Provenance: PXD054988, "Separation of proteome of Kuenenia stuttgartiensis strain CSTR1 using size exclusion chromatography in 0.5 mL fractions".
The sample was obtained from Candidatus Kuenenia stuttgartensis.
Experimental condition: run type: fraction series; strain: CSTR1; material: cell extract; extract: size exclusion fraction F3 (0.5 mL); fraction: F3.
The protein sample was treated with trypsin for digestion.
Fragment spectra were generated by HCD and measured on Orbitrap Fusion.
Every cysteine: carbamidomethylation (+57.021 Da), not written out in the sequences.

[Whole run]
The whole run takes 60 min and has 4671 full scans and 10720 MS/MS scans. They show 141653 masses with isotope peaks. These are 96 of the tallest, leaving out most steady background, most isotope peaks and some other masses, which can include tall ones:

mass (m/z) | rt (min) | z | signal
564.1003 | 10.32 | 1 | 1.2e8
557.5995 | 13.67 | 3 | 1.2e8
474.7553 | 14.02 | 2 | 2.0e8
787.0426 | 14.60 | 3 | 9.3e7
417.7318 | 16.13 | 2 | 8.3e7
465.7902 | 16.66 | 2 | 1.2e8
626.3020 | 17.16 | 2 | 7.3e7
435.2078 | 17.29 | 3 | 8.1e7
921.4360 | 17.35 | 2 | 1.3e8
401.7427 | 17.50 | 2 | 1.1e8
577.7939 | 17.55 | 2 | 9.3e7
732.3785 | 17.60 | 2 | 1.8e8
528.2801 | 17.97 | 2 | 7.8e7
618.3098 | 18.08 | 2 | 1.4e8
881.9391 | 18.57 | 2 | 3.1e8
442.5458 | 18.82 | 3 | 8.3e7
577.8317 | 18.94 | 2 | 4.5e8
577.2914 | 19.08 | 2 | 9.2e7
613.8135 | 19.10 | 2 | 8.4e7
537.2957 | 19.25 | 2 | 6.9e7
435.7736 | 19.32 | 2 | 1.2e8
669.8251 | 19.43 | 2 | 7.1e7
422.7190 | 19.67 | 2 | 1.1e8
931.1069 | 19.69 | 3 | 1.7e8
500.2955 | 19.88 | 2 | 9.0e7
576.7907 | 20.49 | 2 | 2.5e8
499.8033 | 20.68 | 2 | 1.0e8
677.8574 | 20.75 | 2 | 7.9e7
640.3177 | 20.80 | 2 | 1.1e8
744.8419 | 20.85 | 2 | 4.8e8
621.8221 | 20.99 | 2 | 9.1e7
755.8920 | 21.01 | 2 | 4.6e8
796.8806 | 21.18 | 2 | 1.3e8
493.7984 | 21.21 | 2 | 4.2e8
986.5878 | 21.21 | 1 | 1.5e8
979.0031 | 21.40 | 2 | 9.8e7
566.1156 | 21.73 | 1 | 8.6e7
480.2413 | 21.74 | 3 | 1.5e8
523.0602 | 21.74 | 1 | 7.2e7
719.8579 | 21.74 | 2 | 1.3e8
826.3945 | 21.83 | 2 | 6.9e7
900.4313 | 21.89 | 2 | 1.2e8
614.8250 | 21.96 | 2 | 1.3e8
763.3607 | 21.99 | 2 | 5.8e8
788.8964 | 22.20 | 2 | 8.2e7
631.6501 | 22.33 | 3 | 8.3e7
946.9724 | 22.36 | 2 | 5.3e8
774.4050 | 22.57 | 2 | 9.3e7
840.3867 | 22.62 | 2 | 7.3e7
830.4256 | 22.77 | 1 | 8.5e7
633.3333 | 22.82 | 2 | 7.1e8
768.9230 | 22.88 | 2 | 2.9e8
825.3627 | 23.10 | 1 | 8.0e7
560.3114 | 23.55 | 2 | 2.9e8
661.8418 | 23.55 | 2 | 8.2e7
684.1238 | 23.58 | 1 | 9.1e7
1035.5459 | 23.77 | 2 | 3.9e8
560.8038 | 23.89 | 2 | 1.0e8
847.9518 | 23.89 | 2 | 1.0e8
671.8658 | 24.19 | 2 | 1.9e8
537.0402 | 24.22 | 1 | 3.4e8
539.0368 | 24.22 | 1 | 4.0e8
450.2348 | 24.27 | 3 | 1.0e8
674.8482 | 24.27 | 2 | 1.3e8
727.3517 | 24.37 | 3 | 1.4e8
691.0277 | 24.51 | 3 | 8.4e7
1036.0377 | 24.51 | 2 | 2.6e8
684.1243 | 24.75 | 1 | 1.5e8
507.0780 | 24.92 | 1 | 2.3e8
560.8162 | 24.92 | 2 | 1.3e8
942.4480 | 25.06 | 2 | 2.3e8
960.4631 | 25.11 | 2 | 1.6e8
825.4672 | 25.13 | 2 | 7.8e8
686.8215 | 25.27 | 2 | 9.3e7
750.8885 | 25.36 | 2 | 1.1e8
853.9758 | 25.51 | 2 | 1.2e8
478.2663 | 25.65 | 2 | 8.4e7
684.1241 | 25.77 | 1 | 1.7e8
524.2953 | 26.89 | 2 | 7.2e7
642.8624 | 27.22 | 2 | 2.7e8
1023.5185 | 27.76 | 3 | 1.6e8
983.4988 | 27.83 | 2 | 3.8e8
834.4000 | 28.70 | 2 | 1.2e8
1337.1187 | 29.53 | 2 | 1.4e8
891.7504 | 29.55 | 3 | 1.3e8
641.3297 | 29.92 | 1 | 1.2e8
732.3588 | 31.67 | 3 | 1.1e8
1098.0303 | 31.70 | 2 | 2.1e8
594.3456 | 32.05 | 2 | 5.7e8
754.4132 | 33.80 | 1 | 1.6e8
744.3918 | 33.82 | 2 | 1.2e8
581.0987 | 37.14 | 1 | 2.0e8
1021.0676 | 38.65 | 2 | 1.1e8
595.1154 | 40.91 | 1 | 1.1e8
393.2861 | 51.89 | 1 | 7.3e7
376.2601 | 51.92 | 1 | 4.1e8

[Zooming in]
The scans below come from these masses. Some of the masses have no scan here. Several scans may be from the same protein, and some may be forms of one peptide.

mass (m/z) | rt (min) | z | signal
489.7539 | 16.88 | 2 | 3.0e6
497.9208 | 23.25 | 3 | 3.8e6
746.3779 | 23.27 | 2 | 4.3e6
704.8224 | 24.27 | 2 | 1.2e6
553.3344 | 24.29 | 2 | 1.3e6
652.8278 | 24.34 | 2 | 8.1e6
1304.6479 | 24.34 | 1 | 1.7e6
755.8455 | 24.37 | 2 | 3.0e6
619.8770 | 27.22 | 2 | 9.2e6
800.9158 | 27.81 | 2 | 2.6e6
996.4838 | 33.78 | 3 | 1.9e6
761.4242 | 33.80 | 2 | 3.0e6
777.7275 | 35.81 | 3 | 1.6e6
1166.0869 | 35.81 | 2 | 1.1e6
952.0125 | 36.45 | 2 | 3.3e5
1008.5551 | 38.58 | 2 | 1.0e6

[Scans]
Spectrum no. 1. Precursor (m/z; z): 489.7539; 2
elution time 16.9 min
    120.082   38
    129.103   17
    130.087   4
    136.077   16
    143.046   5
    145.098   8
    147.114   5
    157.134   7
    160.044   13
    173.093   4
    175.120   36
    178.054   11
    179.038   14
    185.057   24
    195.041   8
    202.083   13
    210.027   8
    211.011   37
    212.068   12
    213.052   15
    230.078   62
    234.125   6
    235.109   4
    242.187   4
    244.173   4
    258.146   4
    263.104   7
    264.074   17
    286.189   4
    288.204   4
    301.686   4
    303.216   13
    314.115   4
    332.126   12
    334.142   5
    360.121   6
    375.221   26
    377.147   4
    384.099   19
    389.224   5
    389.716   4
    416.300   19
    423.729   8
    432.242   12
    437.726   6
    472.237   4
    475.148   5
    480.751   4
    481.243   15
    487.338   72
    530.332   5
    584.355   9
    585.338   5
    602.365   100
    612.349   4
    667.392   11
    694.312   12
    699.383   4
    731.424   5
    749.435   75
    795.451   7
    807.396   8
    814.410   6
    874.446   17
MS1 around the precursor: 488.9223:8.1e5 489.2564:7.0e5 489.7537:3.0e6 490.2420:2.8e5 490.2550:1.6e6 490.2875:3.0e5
Proposed peptide: DNFDALKR
Estimated probability: 99%
Ion assignments: 175.120 -> y1; 303.216 -> y2; 416.300 -> y3; 487.338 -> y4; 244.173 -> y4++; 602.365 -> y5; 301.686 -> y5++; 749.435 -> y6; 375.221 -> y6++; 432.242 -> y7++; 230.078 -> b2; 377.147 -> b3; 286.189 -> y2-NH3; 584.355 -> y5-H2O; 585.338 -> y5-NH3; 731.424 -> y6-H2O; 423.729 -> y7-NH3++; 212.068 -> b2-H2O; 213.052 -> b2-NH3; 360.121 -> b3-NH3; 475.148 -> b4-NH3; 202.083 -> a2; 480.751 -> precursor-H2O++; 481.243 -> precursor-NH3++; 235.109 -> int FD-CO; 242.187 -> int LK; 263.104 -> int FD; 334.142 -> int FDA; 120.082 -> imm. F

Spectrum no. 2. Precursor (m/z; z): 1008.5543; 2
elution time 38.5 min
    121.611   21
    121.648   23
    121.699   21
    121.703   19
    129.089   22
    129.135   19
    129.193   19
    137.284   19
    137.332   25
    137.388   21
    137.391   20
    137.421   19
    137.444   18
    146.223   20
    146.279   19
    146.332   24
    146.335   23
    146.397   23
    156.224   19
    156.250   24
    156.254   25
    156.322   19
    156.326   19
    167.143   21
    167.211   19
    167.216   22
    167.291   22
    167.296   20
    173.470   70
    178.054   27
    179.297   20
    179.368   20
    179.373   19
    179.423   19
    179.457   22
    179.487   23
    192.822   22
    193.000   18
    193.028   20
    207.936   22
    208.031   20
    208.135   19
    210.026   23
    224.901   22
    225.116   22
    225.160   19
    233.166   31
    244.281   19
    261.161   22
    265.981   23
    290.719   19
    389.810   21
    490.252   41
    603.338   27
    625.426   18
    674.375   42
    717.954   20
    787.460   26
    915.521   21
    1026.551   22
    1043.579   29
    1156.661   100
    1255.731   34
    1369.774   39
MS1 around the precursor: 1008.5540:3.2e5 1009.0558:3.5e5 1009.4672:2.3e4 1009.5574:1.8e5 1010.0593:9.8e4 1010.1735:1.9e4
Proposed peptide: IFGTDLNVLQQLALDVEK
Estimated probability: 99%
Ion assignments: 490.252 -> y4; 603.338 -> y5; 674.375 -> y6; 787.460 -> y7; 915.521 -> y8; 1043.579 -> y9; 1156.661 -> y10; 1255.731 -> y11; 1369.774 -> y12; 261.161 -> b2; 1026.551 -> y9-NH3; 233.166 -> a2

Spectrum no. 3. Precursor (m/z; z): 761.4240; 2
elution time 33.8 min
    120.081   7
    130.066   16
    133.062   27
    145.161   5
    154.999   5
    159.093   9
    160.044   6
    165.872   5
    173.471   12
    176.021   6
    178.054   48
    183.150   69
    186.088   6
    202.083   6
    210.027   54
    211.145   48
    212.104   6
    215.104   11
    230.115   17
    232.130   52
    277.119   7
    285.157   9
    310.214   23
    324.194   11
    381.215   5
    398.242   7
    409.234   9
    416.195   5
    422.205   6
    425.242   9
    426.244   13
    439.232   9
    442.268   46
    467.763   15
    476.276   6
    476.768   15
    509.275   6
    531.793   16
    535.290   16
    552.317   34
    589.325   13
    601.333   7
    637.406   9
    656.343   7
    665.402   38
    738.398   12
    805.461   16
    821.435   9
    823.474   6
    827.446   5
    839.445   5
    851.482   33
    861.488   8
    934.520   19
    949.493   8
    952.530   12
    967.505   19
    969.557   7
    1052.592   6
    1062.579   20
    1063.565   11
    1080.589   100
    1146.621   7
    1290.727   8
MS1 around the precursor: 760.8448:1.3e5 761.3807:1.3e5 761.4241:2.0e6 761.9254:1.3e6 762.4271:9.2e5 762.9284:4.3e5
Proposed peptide: IPGVANIWTQPIVN
Estimated probability: 95%
Ion assignments: 133.062 -> y1; 232.130 -> y2; 442.268 -> y4; 211.145 -> b2; 552.317 -> b6; 665.402 -> b7; 851.482 -> b8; 952.530 -> b9; 1080.589 -> b10; 1290.727 -> b12; 215.104 -> y2-NH3; 425.242 -> y4-NH3; 839.445 -> y7-H2O; 535.290 -> b6-NH3; 934.520 -> b9-H2O; 1062.579 -> b10-H2O; 1063.565 -> b10-NH3; 183.150 -> a2; 637.406 -> a7; 1052.592 -> a10; 186.088 -> int AN; 212.104 -> int TQ-H2O; 230.115 -> int TQ; 285.157 -> int VAN; 310.214 -> int PIV; 398.242 -> int VANI; 416.195 -> int WTQ; 439.232 -> int PGVAN; 159.093 -> imm. W

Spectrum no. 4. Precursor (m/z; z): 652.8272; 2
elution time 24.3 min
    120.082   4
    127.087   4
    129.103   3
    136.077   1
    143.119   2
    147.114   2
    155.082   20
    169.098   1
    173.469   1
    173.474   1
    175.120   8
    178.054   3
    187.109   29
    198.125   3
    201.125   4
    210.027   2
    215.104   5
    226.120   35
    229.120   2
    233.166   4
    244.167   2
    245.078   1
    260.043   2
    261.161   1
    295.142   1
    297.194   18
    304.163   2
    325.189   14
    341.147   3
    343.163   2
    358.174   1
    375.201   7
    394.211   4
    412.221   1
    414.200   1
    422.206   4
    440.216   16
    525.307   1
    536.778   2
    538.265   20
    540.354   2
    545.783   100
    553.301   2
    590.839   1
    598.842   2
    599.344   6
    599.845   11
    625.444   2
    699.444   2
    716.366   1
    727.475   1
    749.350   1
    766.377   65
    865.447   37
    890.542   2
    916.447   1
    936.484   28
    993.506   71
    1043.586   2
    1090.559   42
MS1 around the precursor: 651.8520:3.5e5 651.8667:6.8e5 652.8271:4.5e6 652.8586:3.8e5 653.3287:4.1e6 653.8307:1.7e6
Proposed peptide: DVPGAVDLYAER
Estimated probability: 99%
Ion assignments: 175.120 -> y1; 304.163 -> y2; 375.201 -> y3; 538.265 -> y4; 766.377 -> y6; 865.447 -> y7; 936.484 -> y8; 993.506 -> y9; 1090.559 -> y10; 545.783 -> y10++; 215.104 -> b2; 440.216 -> b5; 358.174 -> y3-NH3; 749.350 -> y6-NH3; 536.778 -> y10-H2O++; 422.206 -> b5-H2O; 187.109 -> a2; 412.221 -> a5; 127.087 -> int PG-CO; 155.082 -> int PG; 201.125 -> int DL-CO; 226.120 -> int PGA; 229.120 -> int DL; 325.189 -> int VPGA; 343.163 -> int GAVD; 553.301 -> int PGAVDL; 136.077 -> imm. Y

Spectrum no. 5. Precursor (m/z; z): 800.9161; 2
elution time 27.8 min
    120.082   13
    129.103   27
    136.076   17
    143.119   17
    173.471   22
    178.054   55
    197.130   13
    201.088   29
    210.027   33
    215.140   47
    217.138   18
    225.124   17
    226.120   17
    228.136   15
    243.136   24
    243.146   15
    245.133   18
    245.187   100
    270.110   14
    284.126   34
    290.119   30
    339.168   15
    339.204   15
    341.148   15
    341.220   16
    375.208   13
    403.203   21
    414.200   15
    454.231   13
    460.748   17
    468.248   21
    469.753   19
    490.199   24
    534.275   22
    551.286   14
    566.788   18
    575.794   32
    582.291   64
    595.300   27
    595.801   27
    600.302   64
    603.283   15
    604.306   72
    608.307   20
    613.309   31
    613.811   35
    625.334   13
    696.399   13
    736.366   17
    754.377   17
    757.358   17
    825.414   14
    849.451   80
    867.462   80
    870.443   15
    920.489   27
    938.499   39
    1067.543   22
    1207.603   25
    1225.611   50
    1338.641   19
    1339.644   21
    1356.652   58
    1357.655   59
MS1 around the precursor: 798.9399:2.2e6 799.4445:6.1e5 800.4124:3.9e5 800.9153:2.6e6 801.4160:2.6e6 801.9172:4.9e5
Proposed peptide: ELNKDPGIAETGMII
Estimated probability: 99%
Ion assignments: 245.187 -> y2; 243.136 -> b2; 600.302 -> b5; 754.377 -> b7; 867.462 -> b8; 938.499 -> b9; 469.753 -> b9++; 1067.543 -> b10; 534.275 -> b10++; 1225.611 -> b12; 613.309 -> b12++; 1356.652 -> b13; 225.124 -> b2-H2O; 339.168 -> b3-H2O; 468.248 -> b4-NH3; 582.291 -> b5-H2O; 736.366 -> b7-H2O; 849.451 -> b8-H2O; 920.489 -> b9-H2O; 460.748 -> b9-H2O++; 575.794 -> b11-H2O++; 1207.603 -> b12-H2O; 604.306 -> b12-H2O++; 1338.641 -> b13-H2O; 215.140 -> a2; 201.088 -> int AE; 217.138 -> int MI-CO; 228.136 -> int LN; 243.146 -> int NK; 245.133 -> int MI; 270.110 -> int DPG; 290.119 -> int TGM; 339.204 -> int PGIA; 403.203 -> int TGMI; 613.811 -> b12++ isotope; 1339.644 -> b13-H2O isotope; 1357.655 -> b13 isotope

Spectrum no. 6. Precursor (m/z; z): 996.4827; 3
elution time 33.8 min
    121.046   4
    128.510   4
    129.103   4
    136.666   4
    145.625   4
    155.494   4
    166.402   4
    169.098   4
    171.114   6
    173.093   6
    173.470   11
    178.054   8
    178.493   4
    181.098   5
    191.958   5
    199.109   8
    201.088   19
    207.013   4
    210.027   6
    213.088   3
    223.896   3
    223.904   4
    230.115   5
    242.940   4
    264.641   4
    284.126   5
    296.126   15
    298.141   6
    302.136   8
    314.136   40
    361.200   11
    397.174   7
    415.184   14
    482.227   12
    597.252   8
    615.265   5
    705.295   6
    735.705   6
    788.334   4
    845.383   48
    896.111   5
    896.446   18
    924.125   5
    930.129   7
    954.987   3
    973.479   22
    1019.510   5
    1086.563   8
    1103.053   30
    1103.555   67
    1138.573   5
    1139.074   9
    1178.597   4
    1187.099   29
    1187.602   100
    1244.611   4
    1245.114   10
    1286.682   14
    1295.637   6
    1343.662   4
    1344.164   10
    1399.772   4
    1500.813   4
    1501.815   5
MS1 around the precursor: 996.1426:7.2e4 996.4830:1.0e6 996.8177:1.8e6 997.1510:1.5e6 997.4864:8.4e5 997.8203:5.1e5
Proposed peptide: AETPTDPAPAEMFETIVTLKPEEEWR
Estimated probability: 99%
Ion assignments: 361.200 -> y2; 845.383 -> y6; 973.479 -> y7; 1086.563 -> y8; 1187.602 -> y9; 1286.682 -> y10; 1399.772 -> y11; 1500.813 -> y12; 1103.053 -> y18++; 1138.573 -> y19++; 1187.099 -> y20++; 1244.611 -> y21++; 1343.662 -> y23++; 896.111 -> y23+++; 201.088 -> b2; 302.136 -> b3; 615.265 -> b6; 1178.597 -> y20-NH3++; 284.126 -> b3-H2O; 482.227 -> b5-H2O; 597.252 -> b6-H2O; 173.093 -> a2; 169.098 -> int PA; 171.114 -> int TP-CO; 181.098 -> int TP-H2O; 199.109 -> int TP; 213.088 -> int DP; 296.126 -> int PTD-H2O; 298.141 -> int PAE; 314.136 -> int PTD; 415.184 -> int TPTD; 705.295 -> int PAEMFE; 1103.555 -> y18++ isotope; 1139.074 -> y19++ isotope; 1245.114 -> y21++ isotope; 1344.164 -> y23++ isotope; 1501.815 -> y12 isotope

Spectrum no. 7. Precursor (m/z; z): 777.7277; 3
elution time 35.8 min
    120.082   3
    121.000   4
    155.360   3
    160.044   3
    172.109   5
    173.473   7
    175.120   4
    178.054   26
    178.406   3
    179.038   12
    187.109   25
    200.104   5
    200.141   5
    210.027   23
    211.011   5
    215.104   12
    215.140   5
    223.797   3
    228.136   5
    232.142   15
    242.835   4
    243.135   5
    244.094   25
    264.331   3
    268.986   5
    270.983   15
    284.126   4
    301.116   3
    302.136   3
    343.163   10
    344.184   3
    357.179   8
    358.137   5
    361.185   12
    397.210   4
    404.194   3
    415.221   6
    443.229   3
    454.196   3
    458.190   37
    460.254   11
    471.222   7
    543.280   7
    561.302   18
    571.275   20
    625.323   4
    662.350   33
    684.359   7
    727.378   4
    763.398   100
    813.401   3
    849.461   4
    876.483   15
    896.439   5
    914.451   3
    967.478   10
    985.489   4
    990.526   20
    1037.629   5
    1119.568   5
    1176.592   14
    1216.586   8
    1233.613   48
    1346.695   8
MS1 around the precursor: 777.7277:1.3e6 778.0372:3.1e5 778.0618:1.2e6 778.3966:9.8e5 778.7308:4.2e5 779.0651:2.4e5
Proposed peptide: DVQDIIETAIGGENITTTVEGR
Estimated probability: 99%
Ion assignments: 175.120 -> y1; 232.142 -> y2; 361.185 -> y3; 460.254 -> y4; 561.302 -> y5; 662.350 -> y6; 763.398 -> y7; 876.483 -> y8; 990.526 -> y9; 1119.568 -> y10; 1176.592 -> y11; 1233.613 -> y12; 1346.695 -> y13; 215.104 -> b2; 343.163 -> b3; 458.190 -> b4; 571.275 -> b5; 684.359 -> b6; 813.401 -> b7; 914.451 -> b8; 985.489 -> b9; 443.229 -> y4-NH3; 1216.586 -> y12-NH3; 896.439 -> b8-H2O; 967.478 -> b9-H2O; 187.109 -> a2; 543.280 -> a5; 200.141 -> int VQ-CO; 215.140 -> int IT; 228.136 -> int VQ; 243.135 -> int IE; 244.094 -> int QD; 284.126 -> int ETA-H2O; 301.116 -> int GEN; 302.136 -> int ETA; 344.184 -> int IET; 357.179 -> int QDI; 358.137 -> int GGEN; 415.221 -> int IETA

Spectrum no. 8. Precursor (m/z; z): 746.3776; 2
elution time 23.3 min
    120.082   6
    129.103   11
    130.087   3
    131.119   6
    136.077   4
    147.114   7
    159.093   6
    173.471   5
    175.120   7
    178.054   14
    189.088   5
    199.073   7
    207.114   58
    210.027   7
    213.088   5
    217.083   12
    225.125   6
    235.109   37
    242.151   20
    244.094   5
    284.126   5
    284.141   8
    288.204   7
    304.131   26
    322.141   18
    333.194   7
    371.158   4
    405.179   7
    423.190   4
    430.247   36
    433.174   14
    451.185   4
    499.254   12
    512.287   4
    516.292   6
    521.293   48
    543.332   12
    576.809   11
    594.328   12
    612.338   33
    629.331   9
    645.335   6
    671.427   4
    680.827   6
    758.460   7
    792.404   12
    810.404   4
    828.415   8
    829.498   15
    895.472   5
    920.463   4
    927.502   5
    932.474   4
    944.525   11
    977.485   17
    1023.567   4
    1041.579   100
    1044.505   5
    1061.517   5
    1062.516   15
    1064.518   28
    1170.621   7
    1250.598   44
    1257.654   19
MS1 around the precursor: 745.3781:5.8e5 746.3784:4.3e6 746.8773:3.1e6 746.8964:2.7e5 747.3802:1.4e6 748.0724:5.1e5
Proposed peptide: IQWSGQFENQVR
Estimated probability: 90%
Ion assignments: 175.120 -> y1; 516.292 -> y4; 645.335 -> y5; 792.404 -> y6; 920.463 -> y7; 977.485 -> y8; 1064.518 -> y9; 1250.598 -> y10; 242.151 -> b2; 680.827 -> y11-H2O++; 225.125 -> b2-NH3; 405.179 -> int QFE; 120.082 -> imm. F; 159.093 -> imm. W

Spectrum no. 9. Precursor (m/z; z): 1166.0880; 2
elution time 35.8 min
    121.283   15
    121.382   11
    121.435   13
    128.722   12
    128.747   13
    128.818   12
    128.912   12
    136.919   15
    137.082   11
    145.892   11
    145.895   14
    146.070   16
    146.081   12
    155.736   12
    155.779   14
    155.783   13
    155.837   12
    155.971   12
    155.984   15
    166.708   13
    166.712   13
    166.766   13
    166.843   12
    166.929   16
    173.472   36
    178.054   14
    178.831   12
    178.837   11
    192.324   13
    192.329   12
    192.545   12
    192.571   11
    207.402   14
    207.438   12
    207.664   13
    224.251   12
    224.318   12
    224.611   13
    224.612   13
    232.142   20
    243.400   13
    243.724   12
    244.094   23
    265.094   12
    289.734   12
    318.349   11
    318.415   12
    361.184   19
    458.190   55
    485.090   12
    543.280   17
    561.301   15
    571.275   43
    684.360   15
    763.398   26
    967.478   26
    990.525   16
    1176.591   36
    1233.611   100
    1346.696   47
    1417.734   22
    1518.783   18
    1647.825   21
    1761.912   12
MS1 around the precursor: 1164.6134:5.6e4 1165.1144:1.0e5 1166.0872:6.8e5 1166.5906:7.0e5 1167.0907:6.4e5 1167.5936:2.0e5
The same neutral mass as scan 7, at another charge and at about the same time. Recurring here: that scan's y2, y3, y5, y7, y9, y11, y12 and y13.
Proposed peptide: DVQDIIETAIGGENITTTVEGR
Estimated probability: 99%
Ion assignments: 232.142 -> y2; 361.184 -> y3; 561.301 -> y5; 763.398 -> y7; 990.525 -> y9; 1176.591 -> y11; 1233.611 -> y12; 1346.696 -> y13; 1417.734 -> y14; 1518.783 -> y15; 1647.825 -> y16; 458.190 -> b4; 571.275 -> b5; 684.360 -> b6; 967.478 -> b9-H2O; 543.280 -> a5; 244.094 -> int QD

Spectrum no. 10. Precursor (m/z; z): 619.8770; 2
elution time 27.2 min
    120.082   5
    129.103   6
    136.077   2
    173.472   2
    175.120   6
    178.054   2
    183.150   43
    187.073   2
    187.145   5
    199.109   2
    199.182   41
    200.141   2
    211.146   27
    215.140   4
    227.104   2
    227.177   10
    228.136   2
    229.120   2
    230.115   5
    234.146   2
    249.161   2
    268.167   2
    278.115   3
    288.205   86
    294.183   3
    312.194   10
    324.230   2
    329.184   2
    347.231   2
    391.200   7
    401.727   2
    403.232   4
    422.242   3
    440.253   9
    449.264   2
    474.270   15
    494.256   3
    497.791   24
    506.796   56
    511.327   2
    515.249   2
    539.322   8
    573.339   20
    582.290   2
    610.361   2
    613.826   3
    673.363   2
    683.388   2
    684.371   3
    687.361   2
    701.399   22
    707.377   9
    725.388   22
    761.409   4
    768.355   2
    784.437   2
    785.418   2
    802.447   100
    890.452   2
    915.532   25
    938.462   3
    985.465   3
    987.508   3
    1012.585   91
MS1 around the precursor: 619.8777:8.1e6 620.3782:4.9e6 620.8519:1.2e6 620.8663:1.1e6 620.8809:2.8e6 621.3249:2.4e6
Proposed peptide: LIPLTQVADIR
Estimated probability: 99%
Ion assignments: 175.120 -> y1; 288.205 -> y2; 403.232 -> y3; 474.270 -> y4; 573.339 -> y5; 701.399 -> y6; 802.447 -> y7; 401.727 -> y7++; 915.532 -> y8; 1012.585 -> y9; 506.796 -> y9++; 227.177 -> b2; 324.230 -> b3; 683.388 -> y6-H2O; 684.371 -> y6-NH3; 784.437 -> y7-H2O; 785.418 -> y7-NH3; 449.264 -> y8-H2O++; 497.791 -> y9-H2O++; 199.182 -> a2; 183.150 -> int IP-CO; 187.073 -> int AD; 187.145 -> int LT-CO; 200.141 -> int QV-CO; 211.146 -> int IP; 215.140 -> int LT; 228.136 -> int QV; 229.120 -> int DI; 230.115 -> int TQ; 294.183 -> int PLT-H2O; 312.194 -> int PLT; 329.184 -> int TQV; 440.253 -> int PLTQ; 539.322 -> int PLTQV; 610.361 -> int PLTQVA

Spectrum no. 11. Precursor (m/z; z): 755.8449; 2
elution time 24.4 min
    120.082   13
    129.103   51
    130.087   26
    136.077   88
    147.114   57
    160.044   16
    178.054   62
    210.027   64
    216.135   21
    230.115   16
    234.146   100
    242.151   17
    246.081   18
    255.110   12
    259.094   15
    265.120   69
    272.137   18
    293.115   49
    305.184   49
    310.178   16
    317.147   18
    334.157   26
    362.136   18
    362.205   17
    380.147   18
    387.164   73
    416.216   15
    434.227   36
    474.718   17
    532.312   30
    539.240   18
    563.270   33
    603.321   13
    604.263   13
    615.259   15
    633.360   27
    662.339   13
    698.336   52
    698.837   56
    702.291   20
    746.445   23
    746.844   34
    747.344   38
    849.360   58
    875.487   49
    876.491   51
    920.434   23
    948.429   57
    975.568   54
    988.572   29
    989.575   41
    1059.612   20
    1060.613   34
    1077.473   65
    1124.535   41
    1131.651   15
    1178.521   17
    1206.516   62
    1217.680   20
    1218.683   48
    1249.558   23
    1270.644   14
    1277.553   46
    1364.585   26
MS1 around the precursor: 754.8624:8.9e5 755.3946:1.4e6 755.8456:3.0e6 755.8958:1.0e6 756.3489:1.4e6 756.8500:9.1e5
Proposed peptide: DRDPMSFVEEASK
Estimated probability: 99%
Ion assignments: 147.114 -> y1; 234.146 -> y2; 305.184 -> y3; 434.227 -> y4; 563.270 -> y5; 662.339 -> y6; 1124.535 -> y10; 698.336 -> y12++; 272.137 -> b2; 387.164 -> b3; 615.259 -> b5; 702.291 -> b6; 849.360 -> b7; 948.429 -> b8; 474.718 -> b8++; 1077.473 -> b9; 539.240 -> b9++; 1206.516 -> b10; 1277.553 -> b11; 1364.585 -> b12; 129.103 -> y1-H2O; 130.087 -> y1-NH3; 216.135 -> y2-H2O; 416.216 -> y4-H2O; 255.110 -> b2-NH3; 920.434 -> a8; 1178.521 -> a10; 1249.558 -> a11; 746.844 -> precursor-H2O++; 259.094 -> int EE; 120.082 -> imm. F; 698.837 -> y12++ isotope; 747.344 -> precursor-H2O++ isotope

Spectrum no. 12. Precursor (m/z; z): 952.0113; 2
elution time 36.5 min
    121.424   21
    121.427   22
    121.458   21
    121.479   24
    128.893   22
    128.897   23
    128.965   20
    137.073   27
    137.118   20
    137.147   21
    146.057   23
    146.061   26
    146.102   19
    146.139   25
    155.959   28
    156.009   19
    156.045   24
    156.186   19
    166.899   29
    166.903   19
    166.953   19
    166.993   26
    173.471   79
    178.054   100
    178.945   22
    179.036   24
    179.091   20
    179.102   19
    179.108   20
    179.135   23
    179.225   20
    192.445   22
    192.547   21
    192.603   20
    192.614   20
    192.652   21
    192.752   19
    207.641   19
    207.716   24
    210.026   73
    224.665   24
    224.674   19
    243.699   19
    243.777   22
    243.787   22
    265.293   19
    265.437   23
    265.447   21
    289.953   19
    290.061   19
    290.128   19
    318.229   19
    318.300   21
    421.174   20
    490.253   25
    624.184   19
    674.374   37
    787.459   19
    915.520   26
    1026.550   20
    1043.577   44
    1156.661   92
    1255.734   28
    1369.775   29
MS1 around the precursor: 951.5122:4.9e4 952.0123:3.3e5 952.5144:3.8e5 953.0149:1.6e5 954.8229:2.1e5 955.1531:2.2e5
Against scan 2, the neutral mass is about 113.09 Da lighter. The peaks in common include scan 2's y4, y6, y7, y8, y9, y10, y11 and y12.
Proposed peptide: FGTDLNVLQQLALDVEK
Estimated probability: 99%
Ion assignments: 490.253 -> y4; 674.374 -> y6; 787.459 -> y7; 915.520 -> y8; 1043.577 -> y9; 1156.661 -> y10; 1255.734 -> y11; 1369.775 -> y12; 421.174 -> b4; 1026.550 -> y9-NH3

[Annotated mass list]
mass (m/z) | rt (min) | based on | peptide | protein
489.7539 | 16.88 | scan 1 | DNFDALKR | czcA
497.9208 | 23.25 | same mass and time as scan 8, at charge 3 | IQWSGQFENQVR | czcA
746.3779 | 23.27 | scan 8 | IQWSGQFENQVR | czcA
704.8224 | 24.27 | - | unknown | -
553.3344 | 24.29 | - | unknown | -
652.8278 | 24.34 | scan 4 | DVPGAVDLYAER | czcA
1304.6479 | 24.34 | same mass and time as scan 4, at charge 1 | DVPGAVDLYAER | czcA
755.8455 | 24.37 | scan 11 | DRDPMSFVEEASK | czcA
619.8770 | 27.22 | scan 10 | LIPLTQVADIR | czcA
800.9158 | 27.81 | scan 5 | ELNKDPGIAETGMII | czcA
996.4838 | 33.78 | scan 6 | AETPTDPAPAEMFETIVTLKPEEEWR | czcA
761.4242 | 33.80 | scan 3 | IPGVANIWTQPIVN | czcA
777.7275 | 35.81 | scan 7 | DVQDIIETAIGGENITTTVEGR | czcA
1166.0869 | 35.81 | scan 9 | DVQDIIETAIGGENITTTVEGR | czcA
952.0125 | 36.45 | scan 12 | FGTDLNVLQQLALDVEK | czcA
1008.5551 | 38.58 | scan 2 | IFGTDLNVLQQLALDVEK | czcA

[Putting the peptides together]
- Scans 1, 2, 3, 4, 5, 6, 7, 8, 9, 10, 11 and 12: 11 peptides of Cobalt-zinc-cadmium resistance protein CzcA (czcA, Q1Q4X2, Kuenenia stuttgartiensis). These scans cover residues 600-625, 670-683, 700-717, 721-732, 757-778, 793-800, 810-820, 845-857, 871-882 and 1055-1069 of its 1069 residues.